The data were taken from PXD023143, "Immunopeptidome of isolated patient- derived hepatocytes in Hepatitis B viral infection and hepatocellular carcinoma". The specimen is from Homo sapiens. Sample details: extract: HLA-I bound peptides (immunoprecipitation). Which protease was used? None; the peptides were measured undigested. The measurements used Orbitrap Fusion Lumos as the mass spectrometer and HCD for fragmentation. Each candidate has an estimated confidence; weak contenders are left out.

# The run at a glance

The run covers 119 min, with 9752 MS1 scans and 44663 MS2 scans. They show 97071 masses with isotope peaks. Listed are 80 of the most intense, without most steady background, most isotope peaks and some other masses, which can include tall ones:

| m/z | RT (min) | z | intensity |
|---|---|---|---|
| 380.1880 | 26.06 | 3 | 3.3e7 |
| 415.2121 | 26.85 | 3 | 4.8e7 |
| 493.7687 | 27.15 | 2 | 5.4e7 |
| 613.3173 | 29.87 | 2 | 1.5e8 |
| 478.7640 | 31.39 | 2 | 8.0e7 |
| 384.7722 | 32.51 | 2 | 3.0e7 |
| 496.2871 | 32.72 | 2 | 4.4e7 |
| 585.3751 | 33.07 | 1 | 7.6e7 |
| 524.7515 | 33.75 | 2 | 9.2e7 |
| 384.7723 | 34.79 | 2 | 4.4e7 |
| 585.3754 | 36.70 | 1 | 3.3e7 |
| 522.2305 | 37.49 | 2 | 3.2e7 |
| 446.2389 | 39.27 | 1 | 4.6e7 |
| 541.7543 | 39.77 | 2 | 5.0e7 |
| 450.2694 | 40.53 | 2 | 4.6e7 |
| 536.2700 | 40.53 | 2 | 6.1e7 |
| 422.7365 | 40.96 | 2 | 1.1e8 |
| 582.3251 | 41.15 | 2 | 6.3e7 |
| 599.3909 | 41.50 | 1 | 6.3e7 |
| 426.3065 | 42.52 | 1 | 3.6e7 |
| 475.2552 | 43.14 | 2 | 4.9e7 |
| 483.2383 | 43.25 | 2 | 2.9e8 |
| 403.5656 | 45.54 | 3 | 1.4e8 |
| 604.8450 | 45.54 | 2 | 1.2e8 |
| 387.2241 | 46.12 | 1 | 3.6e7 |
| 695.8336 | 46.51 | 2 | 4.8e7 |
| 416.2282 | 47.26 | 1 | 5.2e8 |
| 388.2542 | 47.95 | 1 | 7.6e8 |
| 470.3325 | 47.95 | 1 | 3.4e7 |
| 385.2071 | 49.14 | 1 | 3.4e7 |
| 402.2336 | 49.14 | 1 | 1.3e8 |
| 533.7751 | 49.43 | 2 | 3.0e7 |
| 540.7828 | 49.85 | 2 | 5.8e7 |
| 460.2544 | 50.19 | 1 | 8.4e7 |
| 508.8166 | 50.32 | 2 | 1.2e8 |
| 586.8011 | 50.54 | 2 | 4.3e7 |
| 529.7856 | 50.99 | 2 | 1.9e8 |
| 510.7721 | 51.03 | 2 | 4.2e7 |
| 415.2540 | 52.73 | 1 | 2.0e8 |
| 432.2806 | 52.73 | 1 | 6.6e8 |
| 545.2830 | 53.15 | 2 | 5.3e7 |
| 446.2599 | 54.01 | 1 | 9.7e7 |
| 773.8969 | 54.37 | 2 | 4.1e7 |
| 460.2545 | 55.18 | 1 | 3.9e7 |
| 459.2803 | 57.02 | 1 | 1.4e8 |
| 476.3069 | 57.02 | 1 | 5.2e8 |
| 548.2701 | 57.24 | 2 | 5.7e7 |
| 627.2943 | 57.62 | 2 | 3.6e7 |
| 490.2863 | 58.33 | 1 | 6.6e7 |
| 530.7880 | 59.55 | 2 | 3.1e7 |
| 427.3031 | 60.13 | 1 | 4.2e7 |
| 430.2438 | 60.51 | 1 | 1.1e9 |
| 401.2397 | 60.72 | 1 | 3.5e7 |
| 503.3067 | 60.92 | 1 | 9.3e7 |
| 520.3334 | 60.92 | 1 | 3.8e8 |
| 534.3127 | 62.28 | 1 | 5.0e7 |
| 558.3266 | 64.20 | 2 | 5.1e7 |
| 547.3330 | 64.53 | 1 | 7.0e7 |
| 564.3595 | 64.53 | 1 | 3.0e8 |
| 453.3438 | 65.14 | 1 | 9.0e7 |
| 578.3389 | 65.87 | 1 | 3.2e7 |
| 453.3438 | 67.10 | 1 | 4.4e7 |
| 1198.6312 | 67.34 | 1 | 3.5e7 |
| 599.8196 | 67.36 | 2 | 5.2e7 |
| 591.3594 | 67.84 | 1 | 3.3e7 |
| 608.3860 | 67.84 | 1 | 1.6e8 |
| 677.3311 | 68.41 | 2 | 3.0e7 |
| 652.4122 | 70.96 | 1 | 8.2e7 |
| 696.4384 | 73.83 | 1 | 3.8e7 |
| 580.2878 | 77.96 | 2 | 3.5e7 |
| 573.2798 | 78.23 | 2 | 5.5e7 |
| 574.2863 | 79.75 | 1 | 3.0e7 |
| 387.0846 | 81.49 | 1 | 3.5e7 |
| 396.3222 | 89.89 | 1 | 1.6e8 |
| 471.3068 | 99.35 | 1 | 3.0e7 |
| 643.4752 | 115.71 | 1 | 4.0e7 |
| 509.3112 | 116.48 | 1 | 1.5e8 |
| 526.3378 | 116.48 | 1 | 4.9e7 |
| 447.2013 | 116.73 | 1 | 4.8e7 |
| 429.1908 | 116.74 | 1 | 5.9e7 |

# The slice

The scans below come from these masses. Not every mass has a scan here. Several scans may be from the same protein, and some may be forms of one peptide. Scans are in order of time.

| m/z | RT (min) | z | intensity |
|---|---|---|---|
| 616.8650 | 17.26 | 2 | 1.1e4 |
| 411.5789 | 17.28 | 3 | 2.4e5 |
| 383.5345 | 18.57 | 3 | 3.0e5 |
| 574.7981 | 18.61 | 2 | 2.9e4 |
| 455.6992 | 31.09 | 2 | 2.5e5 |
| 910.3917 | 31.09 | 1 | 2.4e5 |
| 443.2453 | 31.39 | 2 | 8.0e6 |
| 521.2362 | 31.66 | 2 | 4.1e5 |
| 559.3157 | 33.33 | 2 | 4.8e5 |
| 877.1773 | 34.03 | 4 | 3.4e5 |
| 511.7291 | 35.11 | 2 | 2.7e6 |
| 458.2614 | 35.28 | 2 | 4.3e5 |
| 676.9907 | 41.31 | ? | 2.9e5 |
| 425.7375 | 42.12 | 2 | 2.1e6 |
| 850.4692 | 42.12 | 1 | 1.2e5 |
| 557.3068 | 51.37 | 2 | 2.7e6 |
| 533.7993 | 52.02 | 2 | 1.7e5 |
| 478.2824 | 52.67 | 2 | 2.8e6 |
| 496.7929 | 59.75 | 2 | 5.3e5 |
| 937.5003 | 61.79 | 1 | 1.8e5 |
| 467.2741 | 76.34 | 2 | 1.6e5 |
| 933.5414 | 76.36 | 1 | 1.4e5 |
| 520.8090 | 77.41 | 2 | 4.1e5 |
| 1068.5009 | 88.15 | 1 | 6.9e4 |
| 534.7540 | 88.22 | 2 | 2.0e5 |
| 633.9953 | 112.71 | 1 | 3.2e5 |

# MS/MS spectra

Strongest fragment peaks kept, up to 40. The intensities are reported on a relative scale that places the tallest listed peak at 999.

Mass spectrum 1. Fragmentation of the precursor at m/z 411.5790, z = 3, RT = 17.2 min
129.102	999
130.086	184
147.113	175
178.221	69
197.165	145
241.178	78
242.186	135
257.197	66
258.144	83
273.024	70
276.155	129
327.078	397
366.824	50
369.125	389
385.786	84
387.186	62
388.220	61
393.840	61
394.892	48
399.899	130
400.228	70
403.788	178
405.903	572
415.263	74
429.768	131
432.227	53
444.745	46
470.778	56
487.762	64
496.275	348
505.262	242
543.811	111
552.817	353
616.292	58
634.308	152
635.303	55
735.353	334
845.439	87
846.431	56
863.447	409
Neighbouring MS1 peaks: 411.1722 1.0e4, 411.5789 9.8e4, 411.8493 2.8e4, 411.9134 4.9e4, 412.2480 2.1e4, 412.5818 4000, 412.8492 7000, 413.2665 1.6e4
Peptide: KLKKTETQEK
How sure: 99%
Source protein: Thymosin beta-4 (TMSB4X, P62328) (or a close relative)
Fragment annotation:
m/z 129.102: y1-H2O
m/z 130.086: y1-NH3
m/z 147.113: y1
m/z 241.178: b4-NH3++
m/z 242.186: b2
m/z 257.197: internal-KK
m/z 258.144: y2-H2O
m/z 276.155: y2
m/z 387.186: y3-NH3
m/z 405.903: prec-NH3+++
m/z 415.263: b7++
m/z 432.227: y7++
m/z 470.778: b8-NH3++
m/z 487.762: y8-NH3++
m/z 496.275: y8++
m/z 505.262: y4
m/z 543.811: b9++
m/z 552.817: y9++
m/z 616.292: y5-H2O
m/z 634.308: y5
m/z 735.353: y6
m/z 845.439: y7-H2O
m/z 863.447: y7

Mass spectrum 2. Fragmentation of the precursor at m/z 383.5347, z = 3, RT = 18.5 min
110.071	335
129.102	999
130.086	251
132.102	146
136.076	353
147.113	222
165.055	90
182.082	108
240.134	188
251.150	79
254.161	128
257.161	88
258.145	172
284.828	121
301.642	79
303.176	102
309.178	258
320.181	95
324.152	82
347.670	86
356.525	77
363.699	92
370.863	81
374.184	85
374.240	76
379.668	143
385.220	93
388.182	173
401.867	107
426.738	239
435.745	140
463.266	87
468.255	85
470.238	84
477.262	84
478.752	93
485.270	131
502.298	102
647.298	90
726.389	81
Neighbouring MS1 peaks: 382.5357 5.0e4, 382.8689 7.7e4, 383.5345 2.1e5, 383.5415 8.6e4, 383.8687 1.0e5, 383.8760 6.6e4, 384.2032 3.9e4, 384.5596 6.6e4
Peptide: KM(+15.99)FSHQVQK
How sure: 99%
Source protein: TRPM8 channel-associated factor 1 (TCAF1, Q9Y4C2)
Fragment annotation:
m/z 110.071: Imm-H
m/z 129.102: y1-H2O
m/z 130.086: y1-NH3
m/z 147.113: y1
m/z 257.161: y2-H2O
m/z 258.145: y2-NH3
m/z 320.181: y5++
m/z 324.152: b5++
m/z 363.699: y6++
m/z 374.240: y3
m/z 379.668: b6-NH3++
m/z 388.182: b6++
m/z 485.270: y4-NH3
m/z 502.298: y4
m/z 647.298: b5
m/z 726.389: y6

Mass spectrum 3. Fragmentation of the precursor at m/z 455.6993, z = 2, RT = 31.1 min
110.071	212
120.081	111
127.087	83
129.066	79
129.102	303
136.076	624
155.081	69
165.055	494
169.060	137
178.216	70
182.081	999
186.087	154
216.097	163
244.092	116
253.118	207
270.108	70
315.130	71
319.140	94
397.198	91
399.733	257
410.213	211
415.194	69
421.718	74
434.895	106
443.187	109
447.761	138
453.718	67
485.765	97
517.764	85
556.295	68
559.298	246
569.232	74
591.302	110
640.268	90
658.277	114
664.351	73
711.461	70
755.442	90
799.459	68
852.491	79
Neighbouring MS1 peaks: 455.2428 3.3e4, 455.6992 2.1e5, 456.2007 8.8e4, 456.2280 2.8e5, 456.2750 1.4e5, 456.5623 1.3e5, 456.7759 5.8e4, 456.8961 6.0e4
Peptide: SQAGADGAAY
How sure: 90%
Source protein: Transcription factor GATA-4 (GATA4, P43694)
Fragment annotation:
m/z 136.076: Imm-Y
m/z 182.081: y1
m/z 216.097: b2
m/z 244.092: internal-GAD
m/z 253.118: y2
m/z 270.108: b3-NH3
m/z 315.130: internal-AGAD
m/z 415.194: b5
m/z 569.232: b7-H2O
m/z 640.268: b8-H2O
m/z 658.277: b8

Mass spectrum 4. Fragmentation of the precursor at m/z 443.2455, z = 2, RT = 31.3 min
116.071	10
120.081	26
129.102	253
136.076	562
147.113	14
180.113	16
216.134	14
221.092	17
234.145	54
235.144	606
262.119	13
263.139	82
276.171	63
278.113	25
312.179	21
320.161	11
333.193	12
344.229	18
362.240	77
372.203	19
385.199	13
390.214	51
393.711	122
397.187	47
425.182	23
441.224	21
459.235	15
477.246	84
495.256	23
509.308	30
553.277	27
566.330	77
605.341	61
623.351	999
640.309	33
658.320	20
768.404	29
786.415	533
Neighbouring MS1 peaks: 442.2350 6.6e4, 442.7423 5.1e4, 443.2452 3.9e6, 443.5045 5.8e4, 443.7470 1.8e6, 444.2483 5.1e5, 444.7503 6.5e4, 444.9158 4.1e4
Peptide: VYGGFKSK
How sure: 99%
Source protein: All-trans-retinol dehydrogenase [NAD(+)] ADH1B (ADH1B, P00325)
Fragment annotation:
m/z 120.081: Imm-F
m/z 129.102: y1-H2O
m/z 136.076: Imm-Y
m/z 147.113: y1
m/z 216.134: y2-H2O
m/z 221.092: internal-YG
m/z 234.145: y2
m/z 235.144: a2
m/z 262.119: internal-GGF
m/z 263.139: b2
m/z 276.171: internal-FK
m/z 278.113: internal-YGG
m/z 312.179: y6++
m/z 320.161: b3
m/z 333.193: internal-GFK
m/z 344.229: y3-H2O
m/z 362.240: y3
m/z 385.199: y7-NH3++
m/z 390.214: internal-GGFK
m/z 393.711: y7++
m/z 425.182: internal-YGGF
m/z 509.308: y4
m/z 566.330: y5
m/z 605.341: y6-H2O
m/z 623.351: y6
m/z 768.404: y7-H2O
m/z 786.415: y7

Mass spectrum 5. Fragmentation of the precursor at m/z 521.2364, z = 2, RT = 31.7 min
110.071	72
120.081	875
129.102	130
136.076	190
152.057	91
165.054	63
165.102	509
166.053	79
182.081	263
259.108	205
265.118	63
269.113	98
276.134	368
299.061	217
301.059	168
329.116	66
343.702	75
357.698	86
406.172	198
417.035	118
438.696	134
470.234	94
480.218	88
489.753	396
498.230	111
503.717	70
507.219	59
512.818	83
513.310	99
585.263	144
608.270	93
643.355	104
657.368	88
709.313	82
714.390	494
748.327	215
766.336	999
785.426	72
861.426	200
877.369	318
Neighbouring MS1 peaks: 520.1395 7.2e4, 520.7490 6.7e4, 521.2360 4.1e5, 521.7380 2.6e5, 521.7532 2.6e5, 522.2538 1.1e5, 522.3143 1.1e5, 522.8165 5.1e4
Peptide: FQGTTTHSY
How sure: 99%
Source protein: Unconventional myosin-VIIa (MYO7A, Q13402)
Fragment annotation:
m/z 110.071: Imm-H
m/z 120.081: Imm-F
m/z 136.076: Imm-Y
m/z 182.081: y1
m/z 259.108: b2-NH3
m/z 269.113: y2
m/z 276.134: b2
m/z 406.172: y3
m/z 438.696: y8-H2O++
m/z 507.219: y4
m/z 608.270: y5
m/z 709.313: y6
m/z 748.327: y7-H2O
m/z 766.336: y7
m/z 877.369: y8-NH3

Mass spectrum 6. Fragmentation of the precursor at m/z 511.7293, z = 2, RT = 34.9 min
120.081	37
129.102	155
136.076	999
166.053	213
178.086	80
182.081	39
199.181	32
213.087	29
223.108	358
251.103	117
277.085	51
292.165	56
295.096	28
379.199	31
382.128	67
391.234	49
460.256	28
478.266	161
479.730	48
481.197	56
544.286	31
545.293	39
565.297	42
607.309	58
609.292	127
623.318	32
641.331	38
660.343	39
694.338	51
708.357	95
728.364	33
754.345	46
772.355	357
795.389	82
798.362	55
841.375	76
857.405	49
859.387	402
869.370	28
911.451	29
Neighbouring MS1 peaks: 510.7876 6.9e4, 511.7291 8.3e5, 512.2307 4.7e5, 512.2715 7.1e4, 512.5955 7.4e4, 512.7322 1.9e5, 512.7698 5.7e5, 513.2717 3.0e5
Peptide: YSYKVSEM(+15.99)
How sure: 99%
Source protein: Ficolin-2 (FCN2, Q15485) (or a close relative)
Fragment annotation:
m/z 136.076: Imm-Y
m/z 166.053: y1
m/z 223.108: a2
m/z 251.103: b2
m/z 277.085: y2-H2O
m/z 292.165: internal-YK
m/z 295.096: y2
m/z 379.199: internal-SYK
m/z 382.128: y3
m/z 391.234: internal-YKV
m/z 478.266: internal-SYKV
m/z 479.730: prec-CH4SO++
m/z 481.197: y4
m/z 545.293: y5-CH4SO
m/z 609.292: y5
m/z 623.318: b5-H2O
m/z 641.331: b5
m/z 708.357: y6-CH4SO
m/z 728.364: b6
m/z 754.345: y6-H2O
m/z 772.355: y6
m/z 795.389: y7-CH4SO
m/z 841.375: y7-H2O
m/z 857.405: b7
m/z 859.387: y7

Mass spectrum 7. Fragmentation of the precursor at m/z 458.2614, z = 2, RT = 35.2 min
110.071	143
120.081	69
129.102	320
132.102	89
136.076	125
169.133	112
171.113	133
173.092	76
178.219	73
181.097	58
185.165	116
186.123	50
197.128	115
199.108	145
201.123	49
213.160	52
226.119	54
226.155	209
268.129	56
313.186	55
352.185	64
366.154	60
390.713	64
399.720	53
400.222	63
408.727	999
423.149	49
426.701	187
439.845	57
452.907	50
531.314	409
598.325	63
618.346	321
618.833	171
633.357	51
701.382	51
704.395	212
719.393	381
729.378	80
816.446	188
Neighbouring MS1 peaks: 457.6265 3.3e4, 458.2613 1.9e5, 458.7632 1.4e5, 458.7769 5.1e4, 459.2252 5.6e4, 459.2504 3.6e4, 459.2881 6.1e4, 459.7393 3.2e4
Peptide: VPTSPKSSL
How sure: 99%
Source protein: Ras-associated and pleckstrin homology domains-containing protein 1 (RAPH1, Q70E73)
Fragment annotation:
m/z 132.102: y1
m/z 169.133: a2
m/z 171.113: internal-PT-CO
m/z 181.097: internal-PT-H2O
m/z 197.128: b2
m/z 199.108: internal-PT
m/z 201.123: y2-H2O
m/z 226.155: internal-PK
m/z 313.186: internal-SPK
m/z 399.720: y8-H2O++
m/z 400.222: internal-SPKS
m/z 408.727: y8++
m/z 531.314: y5
m/z 618.346: y6
m/z 701.382: y7-H2O
m/z 719.393: y7
m/z 816.446: y8

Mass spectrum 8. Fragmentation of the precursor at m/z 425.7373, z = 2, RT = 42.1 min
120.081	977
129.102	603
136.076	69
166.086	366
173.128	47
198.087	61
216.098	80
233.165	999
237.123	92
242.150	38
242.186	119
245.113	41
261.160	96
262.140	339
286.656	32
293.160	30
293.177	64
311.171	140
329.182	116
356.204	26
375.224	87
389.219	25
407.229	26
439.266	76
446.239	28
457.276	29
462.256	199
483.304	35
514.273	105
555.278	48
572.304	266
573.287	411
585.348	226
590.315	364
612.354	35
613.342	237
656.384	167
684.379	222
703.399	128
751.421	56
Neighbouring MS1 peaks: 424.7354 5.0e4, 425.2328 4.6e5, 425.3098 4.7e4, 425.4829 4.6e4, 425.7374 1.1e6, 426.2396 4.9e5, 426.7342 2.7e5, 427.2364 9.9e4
Peptide: FIQSLKD
How sure: 90%
Fragment annotation:
m/z 120.081: Imm-F
m/z 198.087: internal-QS-H2O
m/z 216.098: internal-QS
m/z 233.165: a2
m/z 242.150: internal-IQ
m/z 242.186: internal-LK
m/z 245.113: y2-NH3
m/z 261.160: b2
m/z 262.140: y2
m/z 286.656: y5-H2O++
m/z 311.171: internal-IQS-H2O
m/z 329.182: internal-IQS
m/z 375.224: y3
m/z 389.219: b3
m/z 457.276: internal-QSLK
m/z 462.256: y4
m/z 572.304: b5-NH3
m/z 573.287: y5-NH3
m/z 590.315: y5
m/z 703.399: y6

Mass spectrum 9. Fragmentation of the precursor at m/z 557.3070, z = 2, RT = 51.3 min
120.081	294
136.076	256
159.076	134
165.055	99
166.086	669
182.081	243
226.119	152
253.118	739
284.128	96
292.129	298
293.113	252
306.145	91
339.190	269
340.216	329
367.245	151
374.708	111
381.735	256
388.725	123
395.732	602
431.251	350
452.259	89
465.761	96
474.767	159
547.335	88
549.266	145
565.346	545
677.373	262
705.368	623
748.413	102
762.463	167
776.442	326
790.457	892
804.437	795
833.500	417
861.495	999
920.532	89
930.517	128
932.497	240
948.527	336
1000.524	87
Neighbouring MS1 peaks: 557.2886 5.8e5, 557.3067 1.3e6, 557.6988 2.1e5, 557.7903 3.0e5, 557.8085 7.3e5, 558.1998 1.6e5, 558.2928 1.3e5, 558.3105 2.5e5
Peptide: LPRPTPQASF
How sure: 99%
Source protein: Disabled homolog 2 (DAB2, P98082)
Fragment annotation:
m/z 120.081: Imm-F
m/z 159.076: internal-AS
m/z 166.086: y1
m/z 226.119: internal-PQ
m/z 253.118: y2
m/z 306.145: y3-H2O
m/z 367.245: b3
m/z 395.732: b7++
m/z 431.251: b8++
m/z 452.259: internal-PRPT
m/z 465.761: b9-H2O++
m/z 474.767: b9++
m/z 547.335: b5-H2O
m/z 549.266: y5
m/z 565.346: b5
m/z 677.373: internal-PRPTPQ
m/z 762.463: a7
m/z 790.457: b7
m/z 833.500: a8
m/z 861.495: b8
m/z 920.532: a9
m/z 930.517: b9-H2O
m/z 948.527: b9
m/z 1000.524: y9

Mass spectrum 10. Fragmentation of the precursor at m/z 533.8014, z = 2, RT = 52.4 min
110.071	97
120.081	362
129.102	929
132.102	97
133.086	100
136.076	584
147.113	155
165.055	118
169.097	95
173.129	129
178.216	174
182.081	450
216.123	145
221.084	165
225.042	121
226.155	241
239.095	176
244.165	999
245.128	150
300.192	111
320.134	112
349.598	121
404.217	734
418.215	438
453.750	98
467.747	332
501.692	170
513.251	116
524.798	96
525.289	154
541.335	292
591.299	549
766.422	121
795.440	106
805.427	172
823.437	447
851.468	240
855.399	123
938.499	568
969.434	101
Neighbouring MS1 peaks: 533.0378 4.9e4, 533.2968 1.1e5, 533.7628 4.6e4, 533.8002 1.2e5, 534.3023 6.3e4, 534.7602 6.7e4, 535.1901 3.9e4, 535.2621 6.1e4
Peptide: KSYFPSIPK
How sure: 99%
Source protein: Unconventional myosin-VIIa (MYO7A, Q13402)
Fragment annotation:
m/z 120.081: Imm-F
m/z 129.102: y1-H2O
m/z 136.076: Imm-Y
m/z 147.113: y1
m/z 226.155: y2-H2O
m/z 244.165: y2
m/z 524.798: prec-H2O++
m/z 525.289: prec-NH3++
m/z 541.335: y5
m/z 795.440: a7
m/z 805.427: b7-H2O
m/z 823.437: b7
m/z 851.468: y7
m/z 938.499: y8

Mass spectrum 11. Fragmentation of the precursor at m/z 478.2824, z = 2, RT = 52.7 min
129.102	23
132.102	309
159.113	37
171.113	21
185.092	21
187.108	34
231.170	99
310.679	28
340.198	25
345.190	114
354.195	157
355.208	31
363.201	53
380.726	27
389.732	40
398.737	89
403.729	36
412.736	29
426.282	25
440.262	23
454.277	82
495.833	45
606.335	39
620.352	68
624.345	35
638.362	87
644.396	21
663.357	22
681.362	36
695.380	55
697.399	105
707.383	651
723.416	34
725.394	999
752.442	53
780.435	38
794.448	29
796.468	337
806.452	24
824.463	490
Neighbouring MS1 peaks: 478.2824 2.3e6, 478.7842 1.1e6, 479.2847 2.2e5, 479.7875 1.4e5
Peptide: TPRVPSSVL
How sure: 99%
Source protein: Transcription factor GATA-4 (GATA4, P43694)
Fragment annotation:
m/z 132.102: y1
m/z 159.113: internal-SV-CO
m/z 171.113: a2
m/z 185.092: internal-PS
m/z 187.108: internal-SV
m/z 231.170: y2
m/z 310.679: b6-H2O++
m/z 354.195: b7-H2O++
m/z 355.208: b3
m/z 363.201: b7++
m/z 403.729: b8-H2O++
m/z 412.736: b8++
m/z 426.282: a4
m/z 440.262: internal-RVPS
m/z 454.277: b4
m/z 620.352: b6-H2O
m/z 624.345: internal-PRVPSS
m/z 638.362: b6
m/z 697.399: a7
m/z 707.383: b7-H2O
m/z 725.394: b7
m/z 796.468: a8
m/z 806.452: b8-H2O
m/z 824.463: b8

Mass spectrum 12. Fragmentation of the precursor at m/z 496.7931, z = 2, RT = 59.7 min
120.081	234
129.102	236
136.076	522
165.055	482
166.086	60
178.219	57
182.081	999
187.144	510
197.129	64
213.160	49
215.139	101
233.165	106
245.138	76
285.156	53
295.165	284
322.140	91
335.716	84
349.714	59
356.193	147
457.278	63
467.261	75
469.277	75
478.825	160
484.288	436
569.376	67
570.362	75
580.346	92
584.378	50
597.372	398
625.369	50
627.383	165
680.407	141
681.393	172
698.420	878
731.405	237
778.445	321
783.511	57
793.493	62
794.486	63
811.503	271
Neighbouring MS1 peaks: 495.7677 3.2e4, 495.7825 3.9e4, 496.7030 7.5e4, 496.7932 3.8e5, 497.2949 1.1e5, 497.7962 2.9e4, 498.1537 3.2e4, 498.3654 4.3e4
Peptide: TLKNLGALY
How sure: 99%
Source protein: Kinesin light chain 1 (KLC1, Q07866)
Fragment annotation:
m/z 136.076: Imm-Y
m/z 182.081: y1
m/z 187.144: a2
m/z 197.129: b2-H2O
m/z 215.139: b2
m/z 285.156: internal-NLG
m/z 295.165: y2
m/z 349.714: b7++
m/z 356.193: internal-NLGA
m/z 457.278: b4
m/z 570.362: b5
m/z 627.383: b6
m/z 680.407: b7-H2O
m/z 681.393: b7-NH3
m/z 698.420: b7
m/z 778.445: y7
m/z 783.511: a8
m/z 793.493: b8-H2O
m/z 811.503: b8

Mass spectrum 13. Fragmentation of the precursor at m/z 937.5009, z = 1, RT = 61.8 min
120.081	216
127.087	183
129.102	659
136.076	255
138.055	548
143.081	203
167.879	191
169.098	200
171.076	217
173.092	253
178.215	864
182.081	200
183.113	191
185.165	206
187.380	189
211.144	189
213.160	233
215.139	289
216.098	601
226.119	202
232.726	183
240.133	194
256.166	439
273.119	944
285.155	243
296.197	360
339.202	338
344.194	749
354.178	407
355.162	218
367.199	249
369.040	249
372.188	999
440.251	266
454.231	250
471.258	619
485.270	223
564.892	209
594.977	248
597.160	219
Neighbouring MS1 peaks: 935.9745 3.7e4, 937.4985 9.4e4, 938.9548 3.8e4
Peptide: SQGVVLTAY
How sure: 90%
Source protein: Rho GTPase-activating protein 18 (ARHGAP18, Q8N392)
Fragment annotation:
m/z 136.076: Imm-Y
m/z 182.081: y1
m/z 216.098: b2
m/z 256.166: internal-GVV
m/z 273.119: b3
m/z 285.155: internal-QGV
m/z 344.194: a4
m/z 354.178: b4-H2O
m/z 355.162: b4-NH3
m/z 372.188: b4
m/z 454.231: b5-NH3
m/z 471.258: b5

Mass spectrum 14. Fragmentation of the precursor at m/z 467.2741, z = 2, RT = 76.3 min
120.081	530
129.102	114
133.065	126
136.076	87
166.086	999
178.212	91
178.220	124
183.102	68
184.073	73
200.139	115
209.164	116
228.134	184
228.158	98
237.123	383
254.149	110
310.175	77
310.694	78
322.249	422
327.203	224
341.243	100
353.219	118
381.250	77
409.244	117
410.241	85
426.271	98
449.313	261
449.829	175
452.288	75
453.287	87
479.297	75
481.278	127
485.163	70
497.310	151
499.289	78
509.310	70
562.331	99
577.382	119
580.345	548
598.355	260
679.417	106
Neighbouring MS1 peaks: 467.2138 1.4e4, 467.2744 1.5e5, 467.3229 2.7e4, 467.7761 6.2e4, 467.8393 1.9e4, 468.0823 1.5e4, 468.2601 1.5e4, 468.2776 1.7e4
Peptide: QVVVATVAF
How sure: 99%
Source protein: ATP-dependent DNA helicase Q1 (RECQL, P46063)
Fragment annotation:
m/z 120.081: Imm-F
m/z 166.086: y1
m/z 200.139: a2
m/z 228.134: b2
m/z 237.123: y2
m/z 310.175: b3-NH3
m/z 327.203: b3
m/z 409.244: b4-NH3
m/z 426.271: b4
m/z 479.297: b5-H2O
m/z 497.310: b5
m/z 580.345: b6-H2O
m/z 598.355: b6
m/z 679.417: b7-H2O

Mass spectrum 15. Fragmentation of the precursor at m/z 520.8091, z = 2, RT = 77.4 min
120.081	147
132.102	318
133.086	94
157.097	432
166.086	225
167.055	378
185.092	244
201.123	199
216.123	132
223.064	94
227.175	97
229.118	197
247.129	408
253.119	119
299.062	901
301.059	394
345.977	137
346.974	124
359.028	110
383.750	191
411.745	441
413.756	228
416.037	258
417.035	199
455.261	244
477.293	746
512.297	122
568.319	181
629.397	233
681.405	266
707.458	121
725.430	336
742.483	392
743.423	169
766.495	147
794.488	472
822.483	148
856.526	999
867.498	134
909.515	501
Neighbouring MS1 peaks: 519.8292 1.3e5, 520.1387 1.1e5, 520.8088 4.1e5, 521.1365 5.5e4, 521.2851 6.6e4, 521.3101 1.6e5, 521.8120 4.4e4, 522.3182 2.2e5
Peptide: SPNLRLLDL
How sure: 99%
Source protein: F-box/LRR-repeat protein 6 (FBXL6, Q8N531)
Fragment annotation:
m/z 132.102: y1
m/z 157.097: a2
m/z 185.092: b2
m/z 227.175: internal-LL
m/z 229.118: y2-H2O
m/z 247.129: y2
m/z 455.261: b8++
m/z 477.293: y8++
m/z 512.297: prec-NH3++
m/z 568.319: b5
m/z 629.397: y5
m/z 681.405: b6
m/z 707.458: internal-PNLRLL
m/z 742.483: y6
m/z 766.495: a7
m/z 794.488: b7
m/z 856.526: y7
m/z 909.515: b8

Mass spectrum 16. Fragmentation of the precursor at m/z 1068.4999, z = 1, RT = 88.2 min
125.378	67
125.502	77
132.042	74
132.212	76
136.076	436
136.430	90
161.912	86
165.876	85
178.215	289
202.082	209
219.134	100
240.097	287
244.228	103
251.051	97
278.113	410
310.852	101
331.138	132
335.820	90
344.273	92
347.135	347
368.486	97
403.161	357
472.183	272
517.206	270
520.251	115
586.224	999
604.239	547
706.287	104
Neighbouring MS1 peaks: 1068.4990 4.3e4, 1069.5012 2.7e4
Peptide: (-17.03)-QQYNSFVSL
How sure: 99%
Source protein: cAMP-dependent protein kinase type I-alpha regulatory subunit (PRKAR1A, P10644)
Fragment annotation:
m/z 136.076: Imm-Y
m/z 202.082: internal-NS
m/z 219.134: y2
m/z 240.097: b2
m/z 278.113: internal-YN
m/z 403.161: b3
m/z 517.206: b4
m/z 586.224: b5-H2O
m/z 604.239: b5

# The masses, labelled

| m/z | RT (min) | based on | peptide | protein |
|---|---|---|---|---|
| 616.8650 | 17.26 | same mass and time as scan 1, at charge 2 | KLKKTETQEK | TMSB4X (or a close relative) |
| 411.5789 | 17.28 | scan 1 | KLKKTETQEK | TMSB4X (or a close relative) |
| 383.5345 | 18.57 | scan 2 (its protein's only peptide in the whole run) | KM(+15.99)FSHQVQK | TCAF1 (rests on one peptide) |
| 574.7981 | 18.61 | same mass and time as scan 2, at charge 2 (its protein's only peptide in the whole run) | KM(+15.99)FSHQVQK | TCAF1 (rests on one peptide) |
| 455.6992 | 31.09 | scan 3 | SQAGADGAAY | GATA4 |
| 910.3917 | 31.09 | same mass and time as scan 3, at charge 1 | SQAGADGAAY | GATA4 |
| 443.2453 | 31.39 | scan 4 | VYGGFKSK | ADH1B |
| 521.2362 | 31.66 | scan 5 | FQGTTTHSY | MYO7A |
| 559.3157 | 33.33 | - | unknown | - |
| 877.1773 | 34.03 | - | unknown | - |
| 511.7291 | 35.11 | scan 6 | YSYKVSEM(+15.99) | FCN2 (or a close relative) |
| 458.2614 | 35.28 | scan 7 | VPTSPKSSL | RAPH1 |
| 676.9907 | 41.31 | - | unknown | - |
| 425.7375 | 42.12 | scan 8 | FIQSLKD | - |
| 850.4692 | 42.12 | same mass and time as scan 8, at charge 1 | FIQSLKD | - |
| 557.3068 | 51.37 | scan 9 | LPRPTPQASF | DAB2 |
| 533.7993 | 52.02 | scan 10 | KSYFPSIPK | MYO7A |
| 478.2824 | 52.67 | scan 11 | TPRVPSSVL | GATA4 |
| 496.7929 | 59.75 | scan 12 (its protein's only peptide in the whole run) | TLKNLGALY | KLC1 (rests on one peptide) |
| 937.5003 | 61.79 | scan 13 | SQGVVLTAY | ARHGAP18 |
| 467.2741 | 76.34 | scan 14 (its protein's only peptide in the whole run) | QVVVATVAF | RECQL (rests on one peptide) |
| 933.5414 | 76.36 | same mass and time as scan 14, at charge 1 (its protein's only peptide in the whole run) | QVVVATVAF | RECQL (rests on one peptide) |
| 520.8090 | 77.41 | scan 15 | SPNLRLLDL | FBXL6 |
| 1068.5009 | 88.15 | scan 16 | (-17.03)-QQYNSFVSL | PRKAR1A |
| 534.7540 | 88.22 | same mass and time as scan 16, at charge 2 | (-17.03)-QQYNSFVSL | PRKAR1A |
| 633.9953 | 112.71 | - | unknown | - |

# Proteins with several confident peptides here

- Scans 3 and 11: 2 peptides of Transcription factor GATA-4 (GATA4, P43694). These scans cover residues 41-49 and 90-99 of its 442 residues.
- Scans 5 and 10: 2 peptides of Unconventional myosin-VIIa (MYO7A, Q13402). These scans cover residues 1009-1017 and 2050-2058 of its 2215 residues.